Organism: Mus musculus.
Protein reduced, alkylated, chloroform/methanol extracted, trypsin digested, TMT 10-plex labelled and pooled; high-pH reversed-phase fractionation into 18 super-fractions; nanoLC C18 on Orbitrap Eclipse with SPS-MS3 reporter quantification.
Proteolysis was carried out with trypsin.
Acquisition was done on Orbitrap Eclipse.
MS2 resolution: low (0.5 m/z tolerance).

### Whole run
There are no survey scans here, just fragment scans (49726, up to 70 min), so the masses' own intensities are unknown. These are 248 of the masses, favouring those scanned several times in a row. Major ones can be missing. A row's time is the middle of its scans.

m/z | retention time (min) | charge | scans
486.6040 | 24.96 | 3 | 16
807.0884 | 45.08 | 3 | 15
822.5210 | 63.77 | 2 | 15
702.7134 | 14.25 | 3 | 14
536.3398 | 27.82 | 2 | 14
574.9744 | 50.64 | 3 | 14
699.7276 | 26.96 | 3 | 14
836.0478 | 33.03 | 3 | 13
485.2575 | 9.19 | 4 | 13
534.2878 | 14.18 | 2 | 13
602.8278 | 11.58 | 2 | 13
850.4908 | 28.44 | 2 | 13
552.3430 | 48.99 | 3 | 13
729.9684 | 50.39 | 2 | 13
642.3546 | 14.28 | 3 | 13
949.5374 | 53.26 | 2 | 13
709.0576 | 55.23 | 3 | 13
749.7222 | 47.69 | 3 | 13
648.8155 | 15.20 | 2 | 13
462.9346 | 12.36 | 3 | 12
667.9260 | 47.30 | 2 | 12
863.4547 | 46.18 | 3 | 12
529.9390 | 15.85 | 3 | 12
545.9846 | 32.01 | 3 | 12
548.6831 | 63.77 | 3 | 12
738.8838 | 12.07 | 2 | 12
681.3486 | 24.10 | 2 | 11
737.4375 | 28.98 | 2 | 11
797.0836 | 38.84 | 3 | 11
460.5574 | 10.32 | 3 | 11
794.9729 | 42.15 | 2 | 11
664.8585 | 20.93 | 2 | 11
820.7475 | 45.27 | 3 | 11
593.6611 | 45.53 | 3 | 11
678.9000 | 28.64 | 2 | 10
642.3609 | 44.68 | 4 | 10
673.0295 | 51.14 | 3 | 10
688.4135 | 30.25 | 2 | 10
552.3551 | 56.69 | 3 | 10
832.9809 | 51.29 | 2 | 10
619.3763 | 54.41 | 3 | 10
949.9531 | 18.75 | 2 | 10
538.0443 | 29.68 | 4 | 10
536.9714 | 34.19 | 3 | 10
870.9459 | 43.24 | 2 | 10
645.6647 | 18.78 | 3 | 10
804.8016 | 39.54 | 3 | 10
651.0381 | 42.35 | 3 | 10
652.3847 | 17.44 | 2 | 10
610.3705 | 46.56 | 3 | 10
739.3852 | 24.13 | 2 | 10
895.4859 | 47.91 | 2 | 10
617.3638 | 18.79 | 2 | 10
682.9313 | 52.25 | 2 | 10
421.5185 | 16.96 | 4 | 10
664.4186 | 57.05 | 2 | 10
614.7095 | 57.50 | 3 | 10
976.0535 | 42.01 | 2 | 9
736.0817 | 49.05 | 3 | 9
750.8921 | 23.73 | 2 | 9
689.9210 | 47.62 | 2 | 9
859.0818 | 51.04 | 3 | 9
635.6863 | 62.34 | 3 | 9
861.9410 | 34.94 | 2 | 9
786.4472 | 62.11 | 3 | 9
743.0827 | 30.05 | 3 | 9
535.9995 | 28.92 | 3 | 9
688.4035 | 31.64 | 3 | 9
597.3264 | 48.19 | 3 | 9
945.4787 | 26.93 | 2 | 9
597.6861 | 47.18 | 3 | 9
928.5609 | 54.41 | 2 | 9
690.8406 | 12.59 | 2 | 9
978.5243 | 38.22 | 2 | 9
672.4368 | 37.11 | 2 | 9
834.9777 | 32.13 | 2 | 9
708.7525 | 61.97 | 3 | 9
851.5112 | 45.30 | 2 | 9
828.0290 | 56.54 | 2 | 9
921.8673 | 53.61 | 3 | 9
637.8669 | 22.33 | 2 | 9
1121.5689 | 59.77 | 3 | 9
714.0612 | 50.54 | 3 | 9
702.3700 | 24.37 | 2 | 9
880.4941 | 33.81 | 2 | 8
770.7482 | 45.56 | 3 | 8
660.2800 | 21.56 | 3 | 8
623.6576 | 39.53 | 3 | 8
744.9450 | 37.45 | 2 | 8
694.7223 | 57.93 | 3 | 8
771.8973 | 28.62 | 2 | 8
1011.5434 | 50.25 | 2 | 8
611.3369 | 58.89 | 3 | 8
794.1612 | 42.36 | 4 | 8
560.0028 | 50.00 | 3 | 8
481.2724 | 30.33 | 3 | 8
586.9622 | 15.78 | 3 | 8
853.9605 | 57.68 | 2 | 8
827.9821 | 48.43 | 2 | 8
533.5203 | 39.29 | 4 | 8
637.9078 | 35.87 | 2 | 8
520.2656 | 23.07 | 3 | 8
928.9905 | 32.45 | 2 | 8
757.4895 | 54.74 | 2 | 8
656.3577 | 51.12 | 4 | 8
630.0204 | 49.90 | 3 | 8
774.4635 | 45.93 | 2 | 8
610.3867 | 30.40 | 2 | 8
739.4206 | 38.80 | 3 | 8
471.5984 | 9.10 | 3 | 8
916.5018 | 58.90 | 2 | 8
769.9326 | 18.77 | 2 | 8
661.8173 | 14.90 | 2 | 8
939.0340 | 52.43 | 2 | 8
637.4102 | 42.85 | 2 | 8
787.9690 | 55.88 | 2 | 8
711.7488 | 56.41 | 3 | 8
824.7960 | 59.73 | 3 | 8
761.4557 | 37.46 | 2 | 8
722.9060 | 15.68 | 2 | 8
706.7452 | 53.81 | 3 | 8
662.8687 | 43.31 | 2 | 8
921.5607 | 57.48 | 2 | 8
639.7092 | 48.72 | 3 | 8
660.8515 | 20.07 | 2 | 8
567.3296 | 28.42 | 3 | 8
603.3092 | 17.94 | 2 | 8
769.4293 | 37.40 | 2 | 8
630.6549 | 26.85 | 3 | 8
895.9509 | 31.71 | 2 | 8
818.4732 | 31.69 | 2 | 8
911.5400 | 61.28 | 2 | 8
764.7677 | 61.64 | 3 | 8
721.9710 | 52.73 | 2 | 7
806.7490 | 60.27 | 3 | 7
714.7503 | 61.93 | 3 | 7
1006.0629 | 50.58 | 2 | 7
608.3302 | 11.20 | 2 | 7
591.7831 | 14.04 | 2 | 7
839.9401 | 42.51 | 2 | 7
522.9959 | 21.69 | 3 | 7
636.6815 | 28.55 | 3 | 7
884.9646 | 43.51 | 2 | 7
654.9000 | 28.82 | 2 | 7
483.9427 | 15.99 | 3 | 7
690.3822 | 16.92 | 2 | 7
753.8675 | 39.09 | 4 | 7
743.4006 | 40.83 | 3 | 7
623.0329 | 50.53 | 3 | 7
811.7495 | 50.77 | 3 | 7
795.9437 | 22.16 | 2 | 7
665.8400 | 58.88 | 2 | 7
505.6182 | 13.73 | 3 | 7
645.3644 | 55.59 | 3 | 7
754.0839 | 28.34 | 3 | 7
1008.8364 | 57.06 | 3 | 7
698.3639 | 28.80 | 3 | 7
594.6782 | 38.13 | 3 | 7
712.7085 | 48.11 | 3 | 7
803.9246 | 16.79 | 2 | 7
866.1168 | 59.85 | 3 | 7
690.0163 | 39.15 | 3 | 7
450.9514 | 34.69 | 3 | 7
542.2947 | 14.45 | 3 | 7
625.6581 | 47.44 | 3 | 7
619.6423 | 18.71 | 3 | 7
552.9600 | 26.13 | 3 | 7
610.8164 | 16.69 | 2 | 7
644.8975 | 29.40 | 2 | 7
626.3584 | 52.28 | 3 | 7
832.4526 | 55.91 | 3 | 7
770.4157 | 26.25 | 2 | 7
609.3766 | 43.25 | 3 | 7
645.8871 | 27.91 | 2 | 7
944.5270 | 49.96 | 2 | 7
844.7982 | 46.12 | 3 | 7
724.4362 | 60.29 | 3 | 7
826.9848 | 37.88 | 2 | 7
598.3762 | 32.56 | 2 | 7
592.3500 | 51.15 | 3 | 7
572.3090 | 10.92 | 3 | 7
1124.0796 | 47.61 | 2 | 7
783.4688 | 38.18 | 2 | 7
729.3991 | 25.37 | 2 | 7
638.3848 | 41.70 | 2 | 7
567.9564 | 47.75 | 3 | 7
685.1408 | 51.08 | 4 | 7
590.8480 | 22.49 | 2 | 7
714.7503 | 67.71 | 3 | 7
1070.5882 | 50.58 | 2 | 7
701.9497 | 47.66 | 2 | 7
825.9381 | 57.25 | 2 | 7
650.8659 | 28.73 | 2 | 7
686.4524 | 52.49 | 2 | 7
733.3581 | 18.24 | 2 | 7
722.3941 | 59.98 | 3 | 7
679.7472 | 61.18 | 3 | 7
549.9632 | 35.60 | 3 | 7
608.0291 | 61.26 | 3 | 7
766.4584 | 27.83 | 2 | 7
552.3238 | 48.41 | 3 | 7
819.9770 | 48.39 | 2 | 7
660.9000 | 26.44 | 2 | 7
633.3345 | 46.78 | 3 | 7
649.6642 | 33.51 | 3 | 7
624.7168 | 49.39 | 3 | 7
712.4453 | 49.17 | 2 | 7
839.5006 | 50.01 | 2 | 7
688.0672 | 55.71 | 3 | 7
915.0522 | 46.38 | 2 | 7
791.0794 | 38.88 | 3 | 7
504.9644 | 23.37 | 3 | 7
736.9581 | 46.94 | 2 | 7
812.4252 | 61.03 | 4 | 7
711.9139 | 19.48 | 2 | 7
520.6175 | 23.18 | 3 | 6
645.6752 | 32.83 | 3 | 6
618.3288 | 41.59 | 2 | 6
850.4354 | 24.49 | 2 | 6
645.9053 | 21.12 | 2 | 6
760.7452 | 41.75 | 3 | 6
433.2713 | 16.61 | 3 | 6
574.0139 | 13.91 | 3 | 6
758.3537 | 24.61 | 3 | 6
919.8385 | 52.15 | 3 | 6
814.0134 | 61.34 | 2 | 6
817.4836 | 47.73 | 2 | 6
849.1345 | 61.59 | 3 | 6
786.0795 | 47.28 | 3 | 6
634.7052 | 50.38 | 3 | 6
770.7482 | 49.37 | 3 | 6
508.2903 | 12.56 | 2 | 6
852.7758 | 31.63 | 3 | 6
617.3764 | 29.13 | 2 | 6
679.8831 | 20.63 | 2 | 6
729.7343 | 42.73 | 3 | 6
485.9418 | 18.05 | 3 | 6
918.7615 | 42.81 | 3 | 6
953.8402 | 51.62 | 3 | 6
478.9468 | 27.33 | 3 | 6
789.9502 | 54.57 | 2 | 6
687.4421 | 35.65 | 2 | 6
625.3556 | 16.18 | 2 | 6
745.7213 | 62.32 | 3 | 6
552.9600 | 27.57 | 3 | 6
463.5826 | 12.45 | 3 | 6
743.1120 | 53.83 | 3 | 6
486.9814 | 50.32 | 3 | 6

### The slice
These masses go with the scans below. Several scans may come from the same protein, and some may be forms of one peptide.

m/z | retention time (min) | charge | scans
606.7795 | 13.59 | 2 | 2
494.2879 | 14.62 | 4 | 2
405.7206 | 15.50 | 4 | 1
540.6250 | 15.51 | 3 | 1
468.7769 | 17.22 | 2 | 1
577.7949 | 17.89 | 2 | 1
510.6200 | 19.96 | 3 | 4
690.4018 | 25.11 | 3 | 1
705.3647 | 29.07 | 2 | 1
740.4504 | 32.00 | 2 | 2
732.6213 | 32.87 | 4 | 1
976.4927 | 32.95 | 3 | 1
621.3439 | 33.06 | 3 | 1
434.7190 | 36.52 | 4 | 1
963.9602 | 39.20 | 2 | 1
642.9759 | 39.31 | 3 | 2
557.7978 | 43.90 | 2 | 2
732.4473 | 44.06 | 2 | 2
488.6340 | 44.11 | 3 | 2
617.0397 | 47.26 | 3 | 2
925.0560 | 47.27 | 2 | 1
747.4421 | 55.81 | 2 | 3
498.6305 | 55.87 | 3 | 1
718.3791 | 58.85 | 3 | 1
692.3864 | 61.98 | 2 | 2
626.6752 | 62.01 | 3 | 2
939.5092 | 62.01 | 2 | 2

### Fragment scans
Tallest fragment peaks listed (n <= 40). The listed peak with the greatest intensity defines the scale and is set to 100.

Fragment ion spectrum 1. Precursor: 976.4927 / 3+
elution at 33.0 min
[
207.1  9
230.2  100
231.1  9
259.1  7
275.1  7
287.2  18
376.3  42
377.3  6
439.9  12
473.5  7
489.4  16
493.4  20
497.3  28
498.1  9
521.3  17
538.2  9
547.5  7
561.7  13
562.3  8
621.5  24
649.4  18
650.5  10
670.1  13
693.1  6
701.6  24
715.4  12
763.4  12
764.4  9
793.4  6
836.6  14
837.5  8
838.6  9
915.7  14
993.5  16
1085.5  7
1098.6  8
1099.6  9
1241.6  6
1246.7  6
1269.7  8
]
Annotation:
  259.1 a1
  287.2 b1
  376.3 y1
  377.3 y1 13C
  439.9 b4(2+)
  489.4 y2
  497.3 b5(2+)
  521.3 b3
  561.7 b6(2+)
  649.4 y3
  650.5 y3 13C
  701.6 y10(2+)
  715.4 b8(2+)
  763.4 y4
  915.7 b12(2+)
  993.5 b5
  1098.6 y7
  1269.7 b7
Putative peptide: [+229.1629]-GPHK[+229.1629]DEFC[+57.0215]PSTDTSFNC[+57.0215]LK[+229.1629], 0.99
Source protein: NPC1-like intracellular cholesterol transporter 1 (Npc1l1, Q6T3U4)

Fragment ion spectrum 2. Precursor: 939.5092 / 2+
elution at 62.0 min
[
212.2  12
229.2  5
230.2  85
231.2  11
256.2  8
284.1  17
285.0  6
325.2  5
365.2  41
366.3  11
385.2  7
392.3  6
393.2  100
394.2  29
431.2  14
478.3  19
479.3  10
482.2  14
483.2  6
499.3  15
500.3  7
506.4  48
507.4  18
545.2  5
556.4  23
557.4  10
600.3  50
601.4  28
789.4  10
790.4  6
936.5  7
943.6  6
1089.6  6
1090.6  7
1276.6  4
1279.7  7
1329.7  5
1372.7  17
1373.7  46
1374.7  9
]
Annotation:
  365.2 a1
  385.2 y3-17
  393.2 b1
  394.2 b1 13C
  478.3 a2
  482.2 y4-17
  483.2 y4-17 13C
  499.3 y4
  506.4 b2
  507.4 b2 13C
  545.2 y9(2+)
  600.3 y5
  789.4 b4
  790.4 b4 13C
  936.5 b5
  1089.6 y9
  1372.7 y11
Putative peptide: [+229.1629]-YLPWFLNDTPNIR, 0.99
Source protein: NPC1-like intracellular cholesterol transporter 1 (Npc1l1, Q6T3U4)

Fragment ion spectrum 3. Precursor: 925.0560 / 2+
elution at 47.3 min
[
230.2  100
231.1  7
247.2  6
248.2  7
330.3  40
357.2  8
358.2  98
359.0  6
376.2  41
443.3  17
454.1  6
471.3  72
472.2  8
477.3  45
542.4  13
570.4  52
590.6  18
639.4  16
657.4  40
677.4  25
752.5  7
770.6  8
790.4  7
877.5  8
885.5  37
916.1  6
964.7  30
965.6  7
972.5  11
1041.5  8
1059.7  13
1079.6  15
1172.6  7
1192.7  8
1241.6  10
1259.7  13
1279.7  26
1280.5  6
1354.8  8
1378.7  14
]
Annotation:
  330.3 a1
  358.2 b1
  359.0 b1 13C
  376.2 y1
  443.3 a2
  471.3 b2
  472.2 b2 13C
  477.3 y2
  542.4 a3
  570.4 b3
  590.6 y3
  639.4 b4-18
  657.4 b4
  677.4 y4
  752.5 b5-18
  770.6 b5
  790.4 y5
  877.5 y6
  885.5 b6
  916.1 prec-18(2+)
  964.7 y7
  965.6 y7 13C
  972.5 b7
  1041.5 b8-18
  1059.7 b8
  1079.6 y8
  1172.6 b9
  1192.7 y9
  1241.6 b10-18
  1259.7 b10
  1279.7 y10
  1354.8 b11-18
  1378.7 y11
Putative peptide: [+229.1629]-QLVSLDSSLSITK[+229.1629], 0.99
Source protein: NPC1-like intracellular cholesterol transporter 1 (Npc1l1, Q6T3U4)

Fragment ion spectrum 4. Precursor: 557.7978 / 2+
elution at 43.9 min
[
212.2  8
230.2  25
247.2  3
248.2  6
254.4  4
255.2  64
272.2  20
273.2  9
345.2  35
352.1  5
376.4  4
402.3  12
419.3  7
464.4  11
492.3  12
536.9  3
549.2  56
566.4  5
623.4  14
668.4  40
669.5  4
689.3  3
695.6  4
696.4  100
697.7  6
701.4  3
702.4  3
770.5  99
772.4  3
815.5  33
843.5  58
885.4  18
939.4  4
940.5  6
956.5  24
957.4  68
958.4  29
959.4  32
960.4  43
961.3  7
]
Annotation:
  255.2 y2-17
  272.2 y2
  345.2 b1
  402.3 y3-17
  419.3 y3
  464.4 a2
  492.3 b2
  566.4 y4
  623.4 y5
  696.4 b4
  770.5 y6
  843.5 b5
  940.5 b6
Putative peptide: [+229.1629]-DFGFFPR, 0.99
Source protein: Melanoma inhibitory activity protein 2 (Mia2, Q91ZV0)

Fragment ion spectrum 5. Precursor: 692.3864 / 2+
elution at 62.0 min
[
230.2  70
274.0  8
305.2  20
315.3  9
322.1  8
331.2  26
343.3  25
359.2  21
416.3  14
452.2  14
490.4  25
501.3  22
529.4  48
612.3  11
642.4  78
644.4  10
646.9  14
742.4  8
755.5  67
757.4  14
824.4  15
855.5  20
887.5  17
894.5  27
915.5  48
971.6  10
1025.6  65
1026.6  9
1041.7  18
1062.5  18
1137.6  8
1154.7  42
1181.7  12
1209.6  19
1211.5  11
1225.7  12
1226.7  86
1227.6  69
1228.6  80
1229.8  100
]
Annotation:
  305.2 y2-17
  315.3 y4(2+)
  322.1 y2
  331.2 a1
  359.2 b1
  416.3 b2
  452.2 y3-17
  501.3 a3
  529.4 b3
  612.3 y4-17
  642.4 b4
  742.4 y5
  755.5 b5
  855.5 y6
  887.5 a6
  915.5 b6
  1025.6 y8
  1026.6 y8 13C
  1062.5 b7
  1181.7 a8
  1209.6 b8
Putative peptide: [+229.1629]-EGLLLC[+57.0215]FFR, 0.99
Source protein: NPC1-like intracellular cholesterol transporter 1 (Npc1l1, Q6T3U4)

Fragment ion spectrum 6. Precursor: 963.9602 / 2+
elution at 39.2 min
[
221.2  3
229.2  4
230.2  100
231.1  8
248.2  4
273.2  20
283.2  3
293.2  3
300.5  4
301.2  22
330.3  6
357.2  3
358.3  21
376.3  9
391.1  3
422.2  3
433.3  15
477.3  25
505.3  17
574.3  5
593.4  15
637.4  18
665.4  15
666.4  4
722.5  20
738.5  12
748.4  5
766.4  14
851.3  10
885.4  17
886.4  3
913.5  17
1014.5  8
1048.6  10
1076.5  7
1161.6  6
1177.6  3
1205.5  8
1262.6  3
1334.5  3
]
Annotation:
  273.2 a1
  301.2 b1
  330.3 a2
  358.3 b2
  376.3 y1
  433.3 y2
  477.3 a3
  505.3 b3
  593.4 y3
  637.4 a4
  665.4 b4
  666.4 b4 13C
  722.5 y4
  738.5 a5
  748.4 b5-18
  766.4 b5
  851.3 y5
  885.4 a6
  913.5 b6
  1014.5 y6
  1048.6 a7
  1076.5 b7
  1161.6 y7
  1177.6 a8
  1205.5 b8
  1262.6 y8
  1334.5 b9
Putative peptide: [+229.1629]-AGFC[+57.0215]TFYEEC[+57.0215]GK[+229.1629], 0.99
Source protein: NPC1-like intracellular cholesterol transporter 1 (Npc1l1, Q6T3U4)

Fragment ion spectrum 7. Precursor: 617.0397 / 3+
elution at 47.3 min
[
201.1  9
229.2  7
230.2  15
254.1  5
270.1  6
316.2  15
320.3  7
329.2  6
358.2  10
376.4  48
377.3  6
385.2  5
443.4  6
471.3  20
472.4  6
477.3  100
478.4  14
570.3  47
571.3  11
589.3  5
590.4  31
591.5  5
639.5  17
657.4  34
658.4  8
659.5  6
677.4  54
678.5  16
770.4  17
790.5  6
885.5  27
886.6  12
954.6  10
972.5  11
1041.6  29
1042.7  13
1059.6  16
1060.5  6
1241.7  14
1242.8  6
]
The same neutral mass as scan 3, in a different charge state and at about the same time. Recurring here: that scan's b6, b7, b8, y1, y2, y3, y4 and y5.
Annotation:
  358.2 b1
  376.4 y1
  377.3 y1 13C
  471.3 b2
  472.4 b2 13C
  477.3 y2
  478.4 y2 13C
  570.3 b3
  571.3 b3 13C
  590.4 y3
  591.5 y3 13C
  639.5 b4-18
  657.4 b4
  658.4 b4 13C
  677.4 y4
  678.5 y4 13C
  770.4 b5
  790.5 y5
  885.5 b6
  886.6 b6 13C
  954.6 b7-18
  972.5 b7
  1041.6 b8-18
  1042.7 b8-18 13C
  1059.6 b8
  1060.5 b8 13C
  1241.7 b10-18
  1242.8 b10-18 13C
Putative peptide: [+229.1629]-QLVSLDSSLSITK[+229.1629], 0.99
Source protein: NPC1-like intracellular cholesterol transporter 1 (Npc1l1, Q6T3U4)

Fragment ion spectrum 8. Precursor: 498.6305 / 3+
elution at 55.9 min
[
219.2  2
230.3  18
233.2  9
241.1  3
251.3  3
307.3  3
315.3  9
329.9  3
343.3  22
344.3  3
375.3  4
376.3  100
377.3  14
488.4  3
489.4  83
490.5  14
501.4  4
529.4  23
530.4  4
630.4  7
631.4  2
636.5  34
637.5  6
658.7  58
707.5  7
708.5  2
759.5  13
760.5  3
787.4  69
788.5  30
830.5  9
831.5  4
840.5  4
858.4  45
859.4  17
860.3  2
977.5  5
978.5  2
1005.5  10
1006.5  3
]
Annotation:
  315.3 a1
  343.3 b1
  376.3 y1
  377.3 y1 13C
  489.4 y2
  490.5 y2 13C
  501.4 a2
  529.4 b2
  530.4 b2 13C
  630.4 a3
  636.5 y3
  637.5 y3 13C
  707.5 y4
  708.5 y4 13C
  759.5 a4
  787.4 b4
  788.5 b4 13C
  830.5 a5
  840.5 b5-18
  858.4 b5
  859.4 b5 13C
  1005.5 b6
  1006.5 b6 13C
Putative peptide: [+229.1629]-LWEEAFLK[+229.1629], 0.99
Source protein: NPC1-like intracellular cholesterol transporter 1 (Npc1l1, Q6T3U4)

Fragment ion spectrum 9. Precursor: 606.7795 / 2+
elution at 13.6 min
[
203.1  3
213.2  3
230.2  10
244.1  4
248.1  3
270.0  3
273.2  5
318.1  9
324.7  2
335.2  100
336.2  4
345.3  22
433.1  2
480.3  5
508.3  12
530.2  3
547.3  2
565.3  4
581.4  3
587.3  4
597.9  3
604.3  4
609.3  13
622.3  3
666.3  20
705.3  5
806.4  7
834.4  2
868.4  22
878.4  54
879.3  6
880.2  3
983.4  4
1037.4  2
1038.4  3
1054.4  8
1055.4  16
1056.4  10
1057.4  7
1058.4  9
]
Annotation:
  318.1 y2-17
  335.2 y2
  345.3 b1
  433.1 y3-17
  480.3 a2
  508.3 b2
  530.2 y4-17
  547.3 y4
  581.4 a3
  587.3 y5-17
  597.9 prec-18(2+)
  604.3 y5
  609.3 b3
  666.3 b4
  705.3 y6
  868.4 y7
  878.4 b6
  879.3 b6 13C
  1038.4 b7
Putative peptide: [+229.1629]-DYTGPDC[+57.0215]R, 0.99
Source protein: Melanoma inhibitory activity protein 2 (Mia2, Q91ZV0)

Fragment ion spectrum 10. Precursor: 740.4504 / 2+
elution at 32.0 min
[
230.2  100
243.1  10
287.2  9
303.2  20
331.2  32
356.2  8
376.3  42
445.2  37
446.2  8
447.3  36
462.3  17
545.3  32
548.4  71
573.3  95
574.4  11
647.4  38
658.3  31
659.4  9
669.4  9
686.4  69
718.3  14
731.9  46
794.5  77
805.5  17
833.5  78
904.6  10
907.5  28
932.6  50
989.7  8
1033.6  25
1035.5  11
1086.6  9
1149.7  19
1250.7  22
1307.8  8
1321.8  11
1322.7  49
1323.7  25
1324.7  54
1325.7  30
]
Annotation:
  303.2 a1
  331.2 b1
  376.3 y1
  445.2 b2
  446.2 b2 13C
  447.3 y2
  545.3 a3
  548.4 y3
  573.3 b3
  574.4 b3 13C
  647.4 y4
  669.4 b4-17
  686.4 b4
  731.9 prec-18(2+)
  794.5 y5
  805.5 a5
  833.5 b5
  904.6 a6
  907.5 y6
  932.6 b6
  1033.6 b7
  1035.5 y7
  1086.6 b8-18
  1149.7 y8
Putative peptide: [+229.1629]-TNQIFVTAK[+229.1629], 0.99
Source protein: NPC1-like intracellular cholesterol transporter 1 (Npc1l1, Q6T3U4)

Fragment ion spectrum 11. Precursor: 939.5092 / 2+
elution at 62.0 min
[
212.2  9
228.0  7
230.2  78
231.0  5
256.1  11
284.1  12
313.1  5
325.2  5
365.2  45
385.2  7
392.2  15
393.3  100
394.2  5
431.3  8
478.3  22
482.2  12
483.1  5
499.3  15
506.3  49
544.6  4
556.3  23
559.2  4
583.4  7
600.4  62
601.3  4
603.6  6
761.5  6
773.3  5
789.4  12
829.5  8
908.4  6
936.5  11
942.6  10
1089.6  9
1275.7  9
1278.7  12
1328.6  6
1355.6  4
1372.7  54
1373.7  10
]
Same precursor as scan 2 and at about the same time. The peaks in common include scan 2's b1, b2, b4, b5, y4, y5, y9 and y11.
Annotation:
  365.2 a1
  385.2 y3-17
  393.3 b1
  394.2 b1 13C
  478.3 a2
  482.2 y4-17
  483.1 y4-17 13C
  499.3 y4
  506.3 b2
  583.4 y5-17
  600.4 y5
  601.3 y5 13C
  761.5 a4
  789.4 b4
  829.5 y7
  908.4 a5
  936.5 b5
  942.6 y8
  1089.6 y9
  1275.7 y10
  1278.7 b8
  1355.6 y11-17
  1372.7 y11
  1373.7 y11 13C
Putative peptide: [+229.1629]-YLPWFLNDTPNIR, 0.99
Source protein: NPC1-like intracellular cholesterol transporter 1 (Npc1l1, Q6T3U4)

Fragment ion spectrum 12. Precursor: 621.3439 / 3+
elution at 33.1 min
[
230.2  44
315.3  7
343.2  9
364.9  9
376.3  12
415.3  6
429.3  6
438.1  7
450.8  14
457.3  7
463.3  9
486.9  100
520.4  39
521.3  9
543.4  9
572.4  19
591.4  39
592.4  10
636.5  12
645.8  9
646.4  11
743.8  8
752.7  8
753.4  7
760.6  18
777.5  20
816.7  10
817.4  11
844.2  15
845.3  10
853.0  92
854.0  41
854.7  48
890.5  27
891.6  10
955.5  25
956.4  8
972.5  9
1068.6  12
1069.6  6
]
Annotation:
  315.3 a1
  343.2 b1
  364.9 b5(2+)
  376.3 y1
  457.3 b3
  463.3 y2
  486.9 b7(2+)
  520.4 y3
  521.3 y3 13C
  543.4 b8(2+)
  572.4 b4
  591.4 y4
  592.4 y4 13C
  636.5 b9(2+)
  645.8 y9(2+)
  743.8 b12(2+)
  760.6 y12(2+)
  777.5 y5
  890.5 y6
  891.6 y6 13C
  955.5 b7-17
  956.4 b7-17 13C
  972.5 b7
  1068.6 b8-17
  1069.6 b8-17 13C
Putative peptide: [+229.1629]-LGGDREDLWAGSK[+229.1629], 0.99
Source protein: Melanoma inhibitory activity protein 2 (Mia2, Q91ZV0)

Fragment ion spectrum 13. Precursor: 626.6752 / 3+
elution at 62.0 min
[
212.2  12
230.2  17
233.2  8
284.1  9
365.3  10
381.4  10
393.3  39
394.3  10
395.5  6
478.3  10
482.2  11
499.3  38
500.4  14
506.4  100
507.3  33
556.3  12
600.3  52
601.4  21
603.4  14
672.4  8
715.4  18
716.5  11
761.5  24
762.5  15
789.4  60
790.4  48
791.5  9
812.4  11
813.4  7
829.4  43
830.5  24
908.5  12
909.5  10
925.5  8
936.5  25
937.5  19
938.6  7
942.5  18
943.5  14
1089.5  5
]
The same neutral mass as scan 2, at another charge and at about the same time. The peaks in common include that scan's b1, b2, b4, b5, y4, y5 and y9.
Annotation:
  365.3 a1
  393.3 b1
  394.3 b1 13C
  478.3 a2
  482.2 y4-17
  499.3 y4
  500.4 y4 13C
  506.4 b2
  507.3 b2 13C
  600.3 y5
  601.4 y5 13C
  603.4 b3
  715.4 y6
  761.5 a4
  789.4 b4
  812.4 y7-17
  813.4 y7-17 13C
  829.4 y7
  830.5 y7 13C
  925.5 y8-17
  936.5 b5
  937.5 b5 13C
  942.5 y8
  1089.5 y9
Putative peptide: [+229.1629]-YLPWFLNDTPNIR, 0.99
Source protein: NPC1-like intracellular cholesterol transporter 1 (Npc1l1, Q6T3U4)

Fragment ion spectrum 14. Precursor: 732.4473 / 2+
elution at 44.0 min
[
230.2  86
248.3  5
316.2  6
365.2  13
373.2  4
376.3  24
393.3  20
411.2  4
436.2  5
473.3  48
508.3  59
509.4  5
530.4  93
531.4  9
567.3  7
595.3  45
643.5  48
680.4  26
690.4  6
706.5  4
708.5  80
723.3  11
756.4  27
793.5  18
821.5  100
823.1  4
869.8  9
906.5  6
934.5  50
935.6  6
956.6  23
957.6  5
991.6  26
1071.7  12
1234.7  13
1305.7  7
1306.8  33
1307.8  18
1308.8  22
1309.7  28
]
Annotation:
  365.2 a1
  376.3 y1
  393.3 b1
  473.3 y2
  508.3 b2
  509.4 b2 13C
  530.4 y3
  531.4 y3 13C
  567.3 a3
  595.3 b3
  643.5 y4
  680.4 a4
  690.4 b4-18
  708.5 b4
  723.3 prec-18(2+)
  756.4 y5
  793.5 a5
  821.5 b5
  869.8 y6
  906.5 a6
  934.5 b6
  935.6 b6 13C
  956.6 y7
  957.6 y7 13C
  991.6 b7
  1071.7 y8
Putative peptide: [+229.1629]-YDSLLLGPK[+229.1629], 0.99
Source protein: NPC1-like intracellular cholesterol transporter 1 (Npc1l1, Q6T3U4)

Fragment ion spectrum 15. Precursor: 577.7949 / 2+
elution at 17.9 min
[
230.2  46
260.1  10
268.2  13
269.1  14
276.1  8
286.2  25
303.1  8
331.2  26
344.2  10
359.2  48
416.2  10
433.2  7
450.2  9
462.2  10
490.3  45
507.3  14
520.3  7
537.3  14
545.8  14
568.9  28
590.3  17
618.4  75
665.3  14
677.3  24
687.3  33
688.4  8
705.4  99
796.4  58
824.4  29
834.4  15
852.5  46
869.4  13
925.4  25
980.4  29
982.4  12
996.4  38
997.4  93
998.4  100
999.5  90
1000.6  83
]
Annotation:
  269.1 y4(2+)
  286.2 y2-17
  303.1 y2
  331.2 a1
  359.2 b1
  433.2 y3-17
  450.2 y3
  462.2 a2
  490.3 b2
  520.3 y4-17
  537.3 y4
  568.9 prec-18(2+)
  590.3 a3
  618.4 b3
  665.3 y5
  677.3 a4
  687.3 b4-18
  705.4 b4
  796.4 y6
  824.4 a5
  834.4 b5-18
  852.5 b5
  980.4 b6
Putative peptide: [+229.1629]-EMQSFQR, 0.99
Source protein: NPC1-like intracellular cholesterol transporter 1 (Npc1l1, Q6T3U4)

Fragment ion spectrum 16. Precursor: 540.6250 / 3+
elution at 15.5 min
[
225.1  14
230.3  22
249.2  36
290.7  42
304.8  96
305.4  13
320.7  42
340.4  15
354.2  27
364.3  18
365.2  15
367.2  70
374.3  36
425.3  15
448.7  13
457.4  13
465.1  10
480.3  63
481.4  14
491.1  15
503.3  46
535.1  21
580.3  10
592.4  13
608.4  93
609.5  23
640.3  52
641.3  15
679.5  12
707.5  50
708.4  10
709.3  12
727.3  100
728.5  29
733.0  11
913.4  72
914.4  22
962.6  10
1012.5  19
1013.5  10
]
Annotation:
  304.8 b3(2+)
  320.7 y5(2+)
  354.2 b4(2+)
  364.3 y6(2+)
  367.2 b1
  374.3 y3
  457.4 y7(2+)
  480.3 b2
  481.4 b2 13C
  491.1 b6(2+)
  503.3 y4
  580.3 a3
  608.4 b3
  609.5 b3 13C
  640.3 y5
  641.3 y5 13C
  679.5 a4
  707.5 b4
  708.4 b4 13C
  709.3 y6-18
  727.3 y6
  728.5 y6 13C
  913.4 y7
  914.4 y7 13C
  962.6 b6-18
  1012.5 y8
  1013.5 y8 13C
Putative peptide: [+229.1629]-HLQVWSHEAQR, 0.99
Source protein: NPC1-like intracellular cholesterol transporter 1 (Npc1l1, Q6T3U4)

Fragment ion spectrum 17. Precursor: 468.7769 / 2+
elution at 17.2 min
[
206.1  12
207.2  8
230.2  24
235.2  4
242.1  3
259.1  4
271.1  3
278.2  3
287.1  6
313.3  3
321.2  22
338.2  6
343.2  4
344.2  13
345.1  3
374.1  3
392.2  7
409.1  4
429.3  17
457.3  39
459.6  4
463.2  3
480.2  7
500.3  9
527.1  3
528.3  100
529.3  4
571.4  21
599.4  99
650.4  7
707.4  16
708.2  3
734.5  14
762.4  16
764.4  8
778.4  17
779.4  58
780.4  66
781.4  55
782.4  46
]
Annotation:
  259.1 a1
  287.1 b1
  321.2 y2-17
  338.2 y2
  344.2 b2
  392.2 y3-17
  409.1 y3
  429.3 a3
  457.3 b3
  463.2 y4-17
  480.2 y4
  500.3 a4
  528.3 b4
  529.3 b4 13C
  571.4 a5
  599.4 b5
  650.4 y6
  762.4 b6
Putative peptide: [+229.1629]-GGLAAYR, 0.99
Source protein: NPC1-like intracellular cholesterol transporter 1 (Npc1l1, Q6T3U4)

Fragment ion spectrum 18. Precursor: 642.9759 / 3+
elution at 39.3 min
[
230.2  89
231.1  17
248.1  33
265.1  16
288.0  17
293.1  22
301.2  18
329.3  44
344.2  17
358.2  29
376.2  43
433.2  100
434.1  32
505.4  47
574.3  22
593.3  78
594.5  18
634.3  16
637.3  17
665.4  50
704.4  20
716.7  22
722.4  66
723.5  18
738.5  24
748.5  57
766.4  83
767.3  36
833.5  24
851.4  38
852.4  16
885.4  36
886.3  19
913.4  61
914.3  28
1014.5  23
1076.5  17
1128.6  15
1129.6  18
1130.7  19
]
Same neutral mass as scan 6, at another charge and at about the same time. The peaks in common include that scan's b6, b7, y1, y2, y3, y4, y5 and y6.
Annotation:
  301.2 b1
  358.2 b2
  376.2 y1
  433.2 y2
  434.1 y2 13C
  505.4 b3
  593.3 y3
  594.5 y3 13C
  665.4 b4
  704.4 y4-18
  722.4 y4
  723.5 y4 13C
  766.4 b5
  767.3 b5 13C
  833.5 y5-18
  851.4 y5
  852.4 y5 13C
  913.4 b6
  914.3 b6 13C
  1014.5 y6
  1076.5 b7
Putative peptide: [+229.1629]-AGFC[+57.0215]TFYEEC[+57.0215]GK[+229.1629], 0.99
Source protein: NPC1-like intracellular cholesterol transporter 1 (Npc1l1, Q6T3U4)

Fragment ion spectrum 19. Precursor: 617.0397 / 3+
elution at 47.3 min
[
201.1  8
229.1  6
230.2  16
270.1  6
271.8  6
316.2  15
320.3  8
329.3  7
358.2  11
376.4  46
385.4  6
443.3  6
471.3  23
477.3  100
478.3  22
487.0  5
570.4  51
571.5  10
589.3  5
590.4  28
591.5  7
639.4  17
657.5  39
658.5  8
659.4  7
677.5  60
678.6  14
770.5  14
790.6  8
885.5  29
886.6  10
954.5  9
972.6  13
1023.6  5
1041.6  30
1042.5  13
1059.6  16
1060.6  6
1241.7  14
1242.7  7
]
The same precursor as scan 7 and at about the same time. Recurring here: scan 7's b6, b7, b8, y1, y2, y3, y4 and y5.
Annotation:
  329.3 b4(2+)
  358.2 b1
  376.4 y1
  471.3 b2
  477.3 y2
  478.3 y2 13C
  487.0 b7(2+)
  570.4 b3
  571.5 b3 13C
  590.4 y3
  591.5 y3 13C
  639.4 b4-18
  657.5 b4
  658.5 b4 13C
  677.5 y4
  678.6 y4 13C
  770.5 b5
  790.6 y5
  885.5 b6
  886.6 b6 13C
  954.5 b7-18
  972.6 b7
  1041.6 b8-18
  1042.5 b8-18 13C
  1059.6 b8
  1060.6 b8 13C
  1241.7 b10-18
Putative peptide: [+229.1629]-QLVSLDSSLSITK[+229.1629], 0.99
Source protein: NPC1-like intracellular cholesterol transporter 1 (Npc1l1, Q6T3U4)

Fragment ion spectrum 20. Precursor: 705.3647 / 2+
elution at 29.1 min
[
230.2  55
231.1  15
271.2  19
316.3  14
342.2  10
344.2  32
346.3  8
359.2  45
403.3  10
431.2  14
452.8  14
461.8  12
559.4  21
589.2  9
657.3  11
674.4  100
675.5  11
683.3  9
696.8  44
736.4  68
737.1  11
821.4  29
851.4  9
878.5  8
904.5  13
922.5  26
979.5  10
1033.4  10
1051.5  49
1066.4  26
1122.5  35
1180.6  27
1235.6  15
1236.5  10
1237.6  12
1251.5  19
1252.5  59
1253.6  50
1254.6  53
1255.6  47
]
Annotation:
  271.2 y2-17
  316.3 a1
  342.2 y3-17
  344.2 b1
  359.2 y3
  403.3 a2
  431.2 b2
  559.4 b3
  589.2 y5
  657.3 b4-17
  674.4 b4
  675.5 b4 13C
  696.8 prec-18(2+)
  736.4 y6
  821.4 b5
  851.4 y7
  904.5 b6-18
  922.5 b6
  979.5 y8
  1033.4 b7-18
  1051.5 b7
  1066.4 y9
  1122.5 b8
  1235.6 b9
  1236.5 b9 13C
Putative peptide: [+229.1629]-NSQDFTEALR, 0.99
Source protein: NPC1-like intracellular cholesterol transporter 1 (Npc1l1, Q6T3U4)

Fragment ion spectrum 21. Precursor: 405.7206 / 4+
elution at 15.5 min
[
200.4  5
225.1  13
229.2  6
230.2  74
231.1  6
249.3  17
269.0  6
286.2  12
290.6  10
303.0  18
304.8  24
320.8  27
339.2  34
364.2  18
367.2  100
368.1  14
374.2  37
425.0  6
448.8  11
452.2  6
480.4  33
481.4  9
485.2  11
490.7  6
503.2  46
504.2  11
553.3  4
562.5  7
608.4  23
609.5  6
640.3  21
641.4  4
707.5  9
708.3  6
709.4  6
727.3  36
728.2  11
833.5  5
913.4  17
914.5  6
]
Same neutral mass as scan 16, in a different charge state and at about the same time. The peaks in common include that scan's b6(2+), y3, y4, y5, y5(2+), y6, y6(2+) and y7.
Annotation:
  286.2 y2-17
  304.8 b3(2+)
  320.8 y5(2+)
  339.2 a1
  364.2 y6(2+)
  367.2 b1
  368.1 b1 13C
  374.2 y3
  452.2 a2
  480.4 b2
  481.4 b2 13C
  485.2 y4-18
  490.7 b6(2+)
  503.2 y4
  504.2 y4 13C
  608.4 b3
  609.5 b3 13C
  640.3 y5
  641.4 y5 13C
  707.5 b4
  727.3 y6
  728.2 y6 13C
  913.4 y7
  914.5 y7 13C
Putative peptide: [+229.1629]-HLQVWSHEAQR, 0.99
Source protein: NPC1-like intracellular cholesterol transporter 1 (Npc1l1, Q6T3U4)

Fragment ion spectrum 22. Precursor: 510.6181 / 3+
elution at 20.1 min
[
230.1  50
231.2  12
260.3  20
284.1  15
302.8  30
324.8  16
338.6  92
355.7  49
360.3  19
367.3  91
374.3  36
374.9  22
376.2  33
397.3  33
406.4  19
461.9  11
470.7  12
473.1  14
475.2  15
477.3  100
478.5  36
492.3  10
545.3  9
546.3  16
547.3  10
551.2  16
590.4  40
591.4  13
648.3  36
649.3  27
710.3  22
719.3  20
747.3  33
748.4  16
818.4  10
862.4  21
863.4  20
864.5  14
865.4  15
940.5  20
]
Annotation:
  355.7 b4(2+)
  360.3 y4(2+)
  367.3 b1
  376.2 y1
  397.3 b5-18(2+)
  406.4 b5(2+)
  461.9 b6-18(2+)
  470.7 b6(2+)
  477.3 y2
  478.5 y2 13C
  590.4 y3
  591.4 y3 13C
  710.3 b4
  719.3 y4
  940.5 b6
Putative peptide: [+229.1629]-HPMDTEITK[+229.1629], 0.99
Source protein: AP-2 complex subunit alpha-2 (Ap2a2, P17427)

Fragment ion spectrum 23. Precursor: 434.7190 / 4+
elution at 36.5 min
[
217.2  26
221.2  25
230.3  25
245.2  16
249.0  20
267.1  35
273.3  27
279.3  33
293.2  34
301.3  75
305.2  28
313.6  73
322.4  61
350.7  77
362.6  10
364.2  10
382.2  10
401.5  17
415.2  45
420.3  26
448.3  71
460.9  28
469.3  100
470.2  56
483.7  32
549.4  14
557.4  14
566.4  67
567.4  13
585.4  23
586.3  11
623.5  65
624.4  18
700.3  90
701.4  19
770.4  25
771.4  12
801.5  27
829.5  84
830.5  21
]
Annotation:
  273.3 a1
  293.2 b3(2+)
  301.3 b1
  305.2 y2-17
  322.4 y2
  350.7 b4(2+)
  420.3 a2
  448.3 b2
  469.3 y3
  483.7 b6(2+)
  549.4 y4-17
  557.4 b7(2+) or a3
  566.4 y4
  585.4 b3
  586.3 b3 13C
  623.5 y5
  624.4 y5 13C
  700.3 b4
  701.4 b4 13C
  770.4 y6
  771.4 y6 13C
  801.5 a5
  829.5 b5
  830.5 b5 13C
Putative peptide: [+229.1629]-AFHDEHFGPFFR, 0.99
Source protein: NPC1-like intracellular cholesterol transporter 1 (Npc1l1, Q6T3U4)

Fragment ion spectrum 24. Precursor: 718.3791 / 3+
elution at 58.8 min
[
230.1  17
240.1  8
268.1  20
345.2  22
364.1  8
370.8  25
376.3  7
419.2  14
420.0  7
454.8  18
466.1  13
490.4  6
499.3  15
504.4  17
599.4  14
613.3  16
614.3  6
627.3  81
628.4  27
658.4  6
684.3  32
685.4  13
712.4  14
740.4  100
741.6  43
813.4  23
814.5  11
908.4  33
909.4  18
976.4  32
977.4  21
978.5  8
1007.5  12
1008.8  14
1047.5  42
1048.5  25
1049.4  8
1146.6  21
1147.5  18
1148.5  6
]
Annotation:
  345.2 b1
  370.8 b5(2+)
  419.2 b6(2+)
  454.8 b7(2+)
  466.1 y3
  499.3 b3
  504.4 b8(2+)
  613.3 y4
  627.3 b4
  628.4 b4 13C
  684.3 y5
  685.4 y5 13C
  740.4 b5
  813.4 y6
  814.5 y6 13C
  908.4 b7
  909.4 b7 13C
  976.4 y7
  977.4 y7 13C
  1007.5 b8
  1047.5 y8
  1048.5 y8 13C
  1146.6 y9
  1147.5 y9 13C
Putative peptide: [+229.1629]-DPGQLPAVVAYEAFYQR, 0.99
Source protein: NPC1-like intracellular cholesterol transporter 1 (Npc1l1, Q6T3U4)

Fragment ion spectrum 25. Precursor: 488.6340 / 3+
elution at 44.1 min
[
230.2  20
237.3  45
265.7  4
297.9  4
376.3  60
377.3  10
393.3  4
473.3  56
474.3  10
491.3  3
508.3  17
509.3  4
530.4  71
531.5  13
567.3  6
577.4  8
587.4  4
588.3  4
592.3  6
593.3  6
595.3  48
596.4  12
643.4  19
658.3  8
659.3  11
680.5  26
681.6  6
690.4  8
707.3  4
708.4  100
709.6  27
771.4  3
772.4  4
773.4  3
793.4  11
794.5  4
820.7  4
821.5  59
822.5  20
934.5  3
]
Same neutral mass as scan 14, in a different charge state and at about the same time. Shared peaks include that scan's b3, b4, b5, b6, y1, y2, y3 and y4.
Annotation:
  237.3 y2(2+)
  265.7 y3(2+)
  376.3 y1
  377.3 y1 13C
  393.3 b1
  473.3 y2
  474.3 y2 13C
  508.3 b2
  509.3 b2 13C
  530.4 y3
  531.5 y3 13C
  567.3 a3
  577.4 b3-18
  595.3 b3
  596.4 b3 13C
  643.4 y4
  690.4 b4-18
  708.4 b4
  709.6 b4 13C
  793.4 a5
  821.5 b5
  822.5 b5 13C
  934.5 b6
Putative peptide: [+229.1629]-YDSLLLGPK[+229.1629], 0.99
Source protein: NPC1-like intracellular cholesterol transporter 1 (Npc1l1, Q6T3U4)

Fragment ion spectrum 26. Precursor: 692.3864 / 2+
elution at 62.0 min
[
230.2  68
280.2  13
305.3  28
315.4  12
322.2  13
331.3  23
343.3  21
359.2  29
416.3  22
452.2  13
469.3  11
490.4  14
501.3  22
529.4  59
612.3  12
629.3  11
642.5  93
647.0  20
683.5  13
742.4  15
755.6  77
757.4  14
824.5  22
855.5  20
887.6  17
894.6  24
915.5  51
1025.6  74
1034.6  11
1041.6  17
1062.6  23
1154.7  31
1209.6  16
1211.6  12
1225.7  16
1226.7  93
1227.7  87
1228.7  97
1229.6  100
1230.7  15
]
Same precursor as scan 5 and at about the same time. The peaks in common include that scan's b6, b7, b8, y2, y4(2+), y5, y6 and y8.
Annotation:
  305.3 y2-17
  315.4 y4(2+)
  322.2 y2
  331.3 a1
  359.2 b1
  416.3 b2
  452.2 y3-17
  469.3 y3
  501.3 a3
  529.4 b3
  612.3 y4-17
  629.3 y4
  642.5 b4
  683.5 prec-18(2+)
  742.4 y5
  755.6 b5
  855.5 y6
  887.6 a6
  915.5 b6
  1025.6 y8
  1034.6 a7
  1062.6 b7
  1209.6 b8
Putative peptide: [+229.1629]-EGLLLC[+57.0215]FFR, 0.99
Source protein: NPC1-like intracellular cholesterol transporter 1 (Npc1l1, Q6T3U4)

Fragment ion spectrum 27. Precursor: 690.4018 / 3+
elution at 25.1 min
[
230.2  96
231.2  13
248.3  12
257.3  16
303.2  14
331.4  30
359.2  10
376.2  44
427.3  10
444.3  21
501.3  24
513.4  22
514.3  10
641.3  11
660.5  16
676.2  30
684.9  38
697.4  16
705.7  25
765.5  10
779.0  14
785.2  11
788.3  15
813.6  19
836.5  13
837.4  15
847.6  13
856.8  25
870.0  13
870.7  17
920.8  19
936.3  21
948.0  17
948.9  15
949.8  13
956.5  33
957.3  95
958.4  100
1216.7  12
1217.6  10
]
Annotation:
  257.3 y2(2+)
  303.2 a1
  359.2 y1-17
  376.2 y1
  427.3 b6(2+) or b2-17
  444.3 b2
  501.3 b3
  513.4 y2
  641.3 b10(2+)
  660.5 y3
  697.4 b5
  705.7 b11(2+)
  779.0 b12(2+)
  785.2 y11(2+)
  813.6 y12(2+)
  836.5 b6-17
  847.6 b13(2+)
  870.0 y13(2+)
  1216.7 y8
  1217.6 y8 13C
Putative peptide: [+229.1629]-TLGPVRPTTEQFHK[+229.1629], 0.99
Source protein: NPC1-like intracellular cholesterol transporter 1 (Npc1l1, Q6T3U4)

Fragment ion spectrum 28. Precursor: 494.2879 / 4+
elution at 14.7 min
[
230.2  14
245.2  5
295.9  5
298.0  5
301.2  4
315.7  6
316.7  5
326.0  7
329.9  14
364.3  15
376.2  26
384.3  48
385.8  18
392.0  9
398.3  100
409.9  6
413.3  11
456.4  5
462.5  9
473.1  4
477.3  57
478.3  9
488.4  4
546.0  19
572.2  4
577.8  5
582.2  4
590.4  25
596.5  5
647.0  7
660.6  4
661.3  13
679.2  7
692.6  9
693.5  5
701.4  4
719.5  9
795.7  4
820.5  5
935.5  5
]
Compared with scan 22, the neutral mass is about 444.29 Da heavier. Shared peaks include that scan's y1, y2, y3 and y4. Shifted by that mass, divided by the ion's charge: scan 22's b4(2+) to 577.8 (b6(2+) here).
Annotation:
  295.9 y3(2+)
  301.2 b1
  329.9 b2(2+)
  376.2 y1
  385.8 b6(3+)
  398.3 b3(2+)
  462.5 b8(3+)
  477.3 y2
  478.3 y2 13C
  577.8 b6(2+)
  590.4 y3
  701.4 y4-18
  719.5 y4
  820.5 y5
  935.5 y6
Putative peptide: [+229.1629]-AK[+229.1629]HPM[+15.9949]DTEITK[+229.1629], 0.99
Source protein: AP-2 complex subunit alpha-2 (Ap2a2, P17427)

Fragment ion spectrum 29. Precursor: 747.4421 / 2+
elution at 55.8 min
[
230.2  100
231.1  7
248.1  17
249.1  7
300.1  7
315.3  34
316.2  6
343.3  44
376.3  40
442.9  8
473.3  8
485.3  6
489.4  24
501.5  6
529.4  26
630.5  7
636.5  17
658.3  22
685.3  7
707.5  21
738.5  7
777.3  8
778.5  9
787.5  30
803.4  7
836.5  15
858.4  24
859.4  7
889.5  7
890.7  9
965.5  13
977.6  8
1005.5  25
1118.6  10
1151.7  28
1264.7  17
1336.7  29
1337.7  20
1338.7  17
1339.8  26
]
Same neutral mass as scan 8, in a different charge state and at about the same time. The peaks in common include scan 8's b2, b4, b5, b6, y1, y2, y3 and y4.
Annotation:
  315.3 a1
  343.3 b1
  376.3 y1
  489.4 y2
  501.5 a2
  529.4 b2
  630.5 a3
  636.5 y3
  658.3 b3
  707.5 y4
  738.5 prec-18(2+)
  787.5 b4
  836.5 y5
  858.4 b5
  859.4 b5 13C
  965.5 y6
  977.6 a6
  1005.5 b6
  1118.6 b7
  1151.7 y7
Putative peptide: [+229.1629]-LWEEAFLK[+229.1629], 0.99
Source protein: NPC1-like intracellular cholesterol transporter 1 (Npc1l1, Q6T3U4)

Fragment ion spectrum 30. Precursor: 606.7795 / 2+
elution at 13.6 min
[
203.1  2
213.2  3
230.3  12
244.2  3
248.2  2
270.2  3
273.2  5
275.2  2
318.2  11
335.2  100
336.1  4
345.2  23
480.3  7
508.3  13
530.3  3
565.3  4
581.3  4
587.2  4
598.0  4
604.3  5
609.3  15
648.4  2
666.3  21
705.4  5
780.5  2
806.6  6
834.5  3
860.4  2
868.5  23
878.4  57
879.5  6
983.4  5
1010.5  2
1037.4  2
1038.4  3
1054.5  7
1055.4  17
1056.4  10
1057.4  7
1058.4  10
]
Same precursor as scan 9 and at about the same time. Recurring here: scan 9's b3, b4, b6, b7, y2, y5, y6 and y7.
Annotation:
  318.2 y2-17
  335.2 y2
  345.2 b1
  480.3 a2
  508.3 b2
  581.3 a3
  587.2 y5-17
  598.0 prec-18(2+)
  604.3 y5
  609.3 b3
  648.4 b4-18
  666.3 b4
  705.4 y6
  860.4 b6-18
  868.5 y7
  878.4 b6
  879.5 b6 13C
  1010.5 a7
  1038.4 b7
Putative peptide: [+229.1629]-DYTGPDC[+57.0215]R, 0.99
Source protein: Melanoma inhibitory activity protein 2 (Mia2, Q91ZV0)

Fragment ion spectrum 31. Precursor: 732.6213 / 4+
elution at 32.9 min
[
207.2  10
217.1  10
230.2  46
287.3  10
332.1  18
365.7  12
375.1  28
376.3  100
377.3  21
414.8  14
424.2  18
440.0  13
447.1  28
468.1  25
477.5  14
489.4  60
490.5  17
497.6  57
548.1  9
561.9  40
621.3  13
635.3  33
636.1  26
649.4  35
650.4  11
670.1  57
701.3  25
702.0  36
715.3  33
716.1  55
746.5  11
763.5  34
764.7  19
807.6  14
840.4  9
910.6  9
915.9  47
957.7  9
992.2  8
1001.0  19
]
The same neutral mass as scan 1, in a different charge state and at about the same time. Shared peaks include that scan's b6(2+), b8(2+), b12(2+), y1, y2, y3, y4 and y10(2+).
Annotation:
  287.3 b1
  376.3 y1
  377.3 y1 13C
  440.0 b4(2+)
  489.4 y2
  490.5 y2 13C
  497.6 b5(2+)
  561.9 b6(2+)
  635.3 b7(2+)
  649.4 y3
  650.4 y3 13C
  701.3 y10(2+)
  715.3 b8(2+)
  746.5 y4-17
  763.5 y4
  807.6 b10(2+)
  910.6 y5
  915.9 b12(2+)
Putative peptide: [+229.1629]-GPHK[+229.1629]DEFC[+57.0215]PSTDTSFNC[+57.0215]LK[+229.1629], 0.99
Source protein: NPC1-like intracellular cholesterol transporter 1 (Npc1l1, Q6T3U4)

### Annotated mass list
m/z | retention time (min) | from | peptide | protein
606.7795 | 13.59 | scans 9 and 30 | [+229.1629]-DYTGPDC[+57.0215]R | Mia2
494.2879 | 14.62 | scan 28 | [+229.1629]-AK[+229.1629]HPM[+15.9949]DTEITK[+229.1629] | Ap2a2
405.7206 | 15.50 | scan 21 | [+229.1629]-HLQVWSHEAQR | Npc1l1
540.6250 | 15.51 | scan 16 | [+229.1629]-HLQVWSHEAQR | Npc1l1
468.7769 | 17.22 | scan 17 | [+229.1629]-GGLAAYR | Npc1l1
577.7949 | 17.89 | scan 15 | [+229.1629]-EMQSFQR | Npc1l1
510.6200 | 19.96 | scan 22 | [+229.1629]-HPMDTEITK[+229.1629] | Ap2a2
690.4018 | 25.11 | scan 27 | [+229.1629]-TLGPVRPTTEQFHK[+229.1629] | Npc1l1
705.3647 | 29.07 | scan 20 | [+229.1629]-NSQDFTEALR | Npc1l1
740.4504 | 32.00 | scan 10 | [+229.1629]-TNQIFVTAK[+229.1629] | Npc1l1
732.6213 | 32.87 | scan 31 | [+229.1629]-GPHK[+229.1629]DEFC[+57.0215]PSTDTSFNC[+57.0215]LK[+229.1629] | Npc1l1
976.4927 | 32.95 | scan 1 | [+229.1629]-GPHK[+229.1629]DEFC[+57.0215]PSTDTSFNC[+57.0215]LK[+229.1629] | Npc1l1
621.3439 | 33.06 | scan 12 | [+229.1629]-LGGDREDLWAGSK[+229.1629] | Mia2
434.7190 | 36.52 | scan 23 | [+229.1629]-AFHDEHFGPFFR | Npc1l1
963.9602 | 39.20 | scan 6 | [+229.1629]-AGFC[+57.0215]TFYEEC[+57.0215]GK[+229.1629] | Npc1l1
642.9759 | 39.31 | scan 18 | [+229.1629]-AGFC[+57.0215]TFYEEC[+57.0215]GK[+229.1629] | Npc1l1
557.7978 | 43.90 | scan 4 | [+229.1629]-DFGFFPR | Mia2
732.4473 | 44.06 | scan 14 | [+229.1629]-YDSLLLGPK[+229.1629] | Npc1l1
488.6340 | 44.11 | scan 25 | [+229.1629]-YDSLLLGPK[+229.1629] | Npc1l1
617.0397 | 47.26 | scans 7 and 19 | [+229.1629]-QLVSLDSSLSITK[+229.1629] | Npc1l1
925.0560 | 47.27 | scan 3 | [+229.1629]-QLVSLDSSLSITK[+229.1629] | Npc1l1
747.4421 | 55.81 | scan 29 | [+229.1629]-LWEEAFLK[+229.1629] | Npc1l1
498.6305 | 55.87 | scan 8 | [+229.1629]-LWEEAFLK[+229.1629] | Npc1l1
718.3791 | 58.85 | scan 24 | [+229.1629]-DPGQLPAVVAYEAFYQR | Npc1l1
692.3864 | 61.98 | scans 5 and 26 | [+229.1629]-EGLLLC[+57.0215]FFR | Npc1l1
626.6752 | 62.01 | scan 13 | [+229.1629]-YLPWFLNDTPNIR | Npc1l1
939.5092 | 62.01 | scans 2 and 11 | [+229.1629]-YLPWFLNDTPNIR | Npc1l1

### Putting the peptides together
- Scans 1, 2, 3, 5, 6, 7, 8, 10, 11, 13, 14, 15, 16, 17, 18, 19, 20, 21, 23, 24, 25, 26, 27, 29 and 31: 15 peptides of NPC1-like intracellular cholesterol transporter 1 (Npc1l1, Q6T3U4). These scans cover residues 29-40, 95-107, 146-162, 395-415, 422-430, 453-463, 591-605, 825-833, 974-992, 998-1024, 1028-1034 and 1059-1068 of its 1333 residues.
- Scans 4, 9, 12 and 30: 3 peptides of Melanoma inhibitory activity protein 2 (Mia2, Q91ZV0). These scans cover residues 49-56, 72-84 and 87-93 of its 1396 residues.
- Scans 22 and 28: 2 peptides of AP-2 complex subunit alpha-2 (Ap2a2, P17427). These scans cover residues 856-866 of its 938 residues.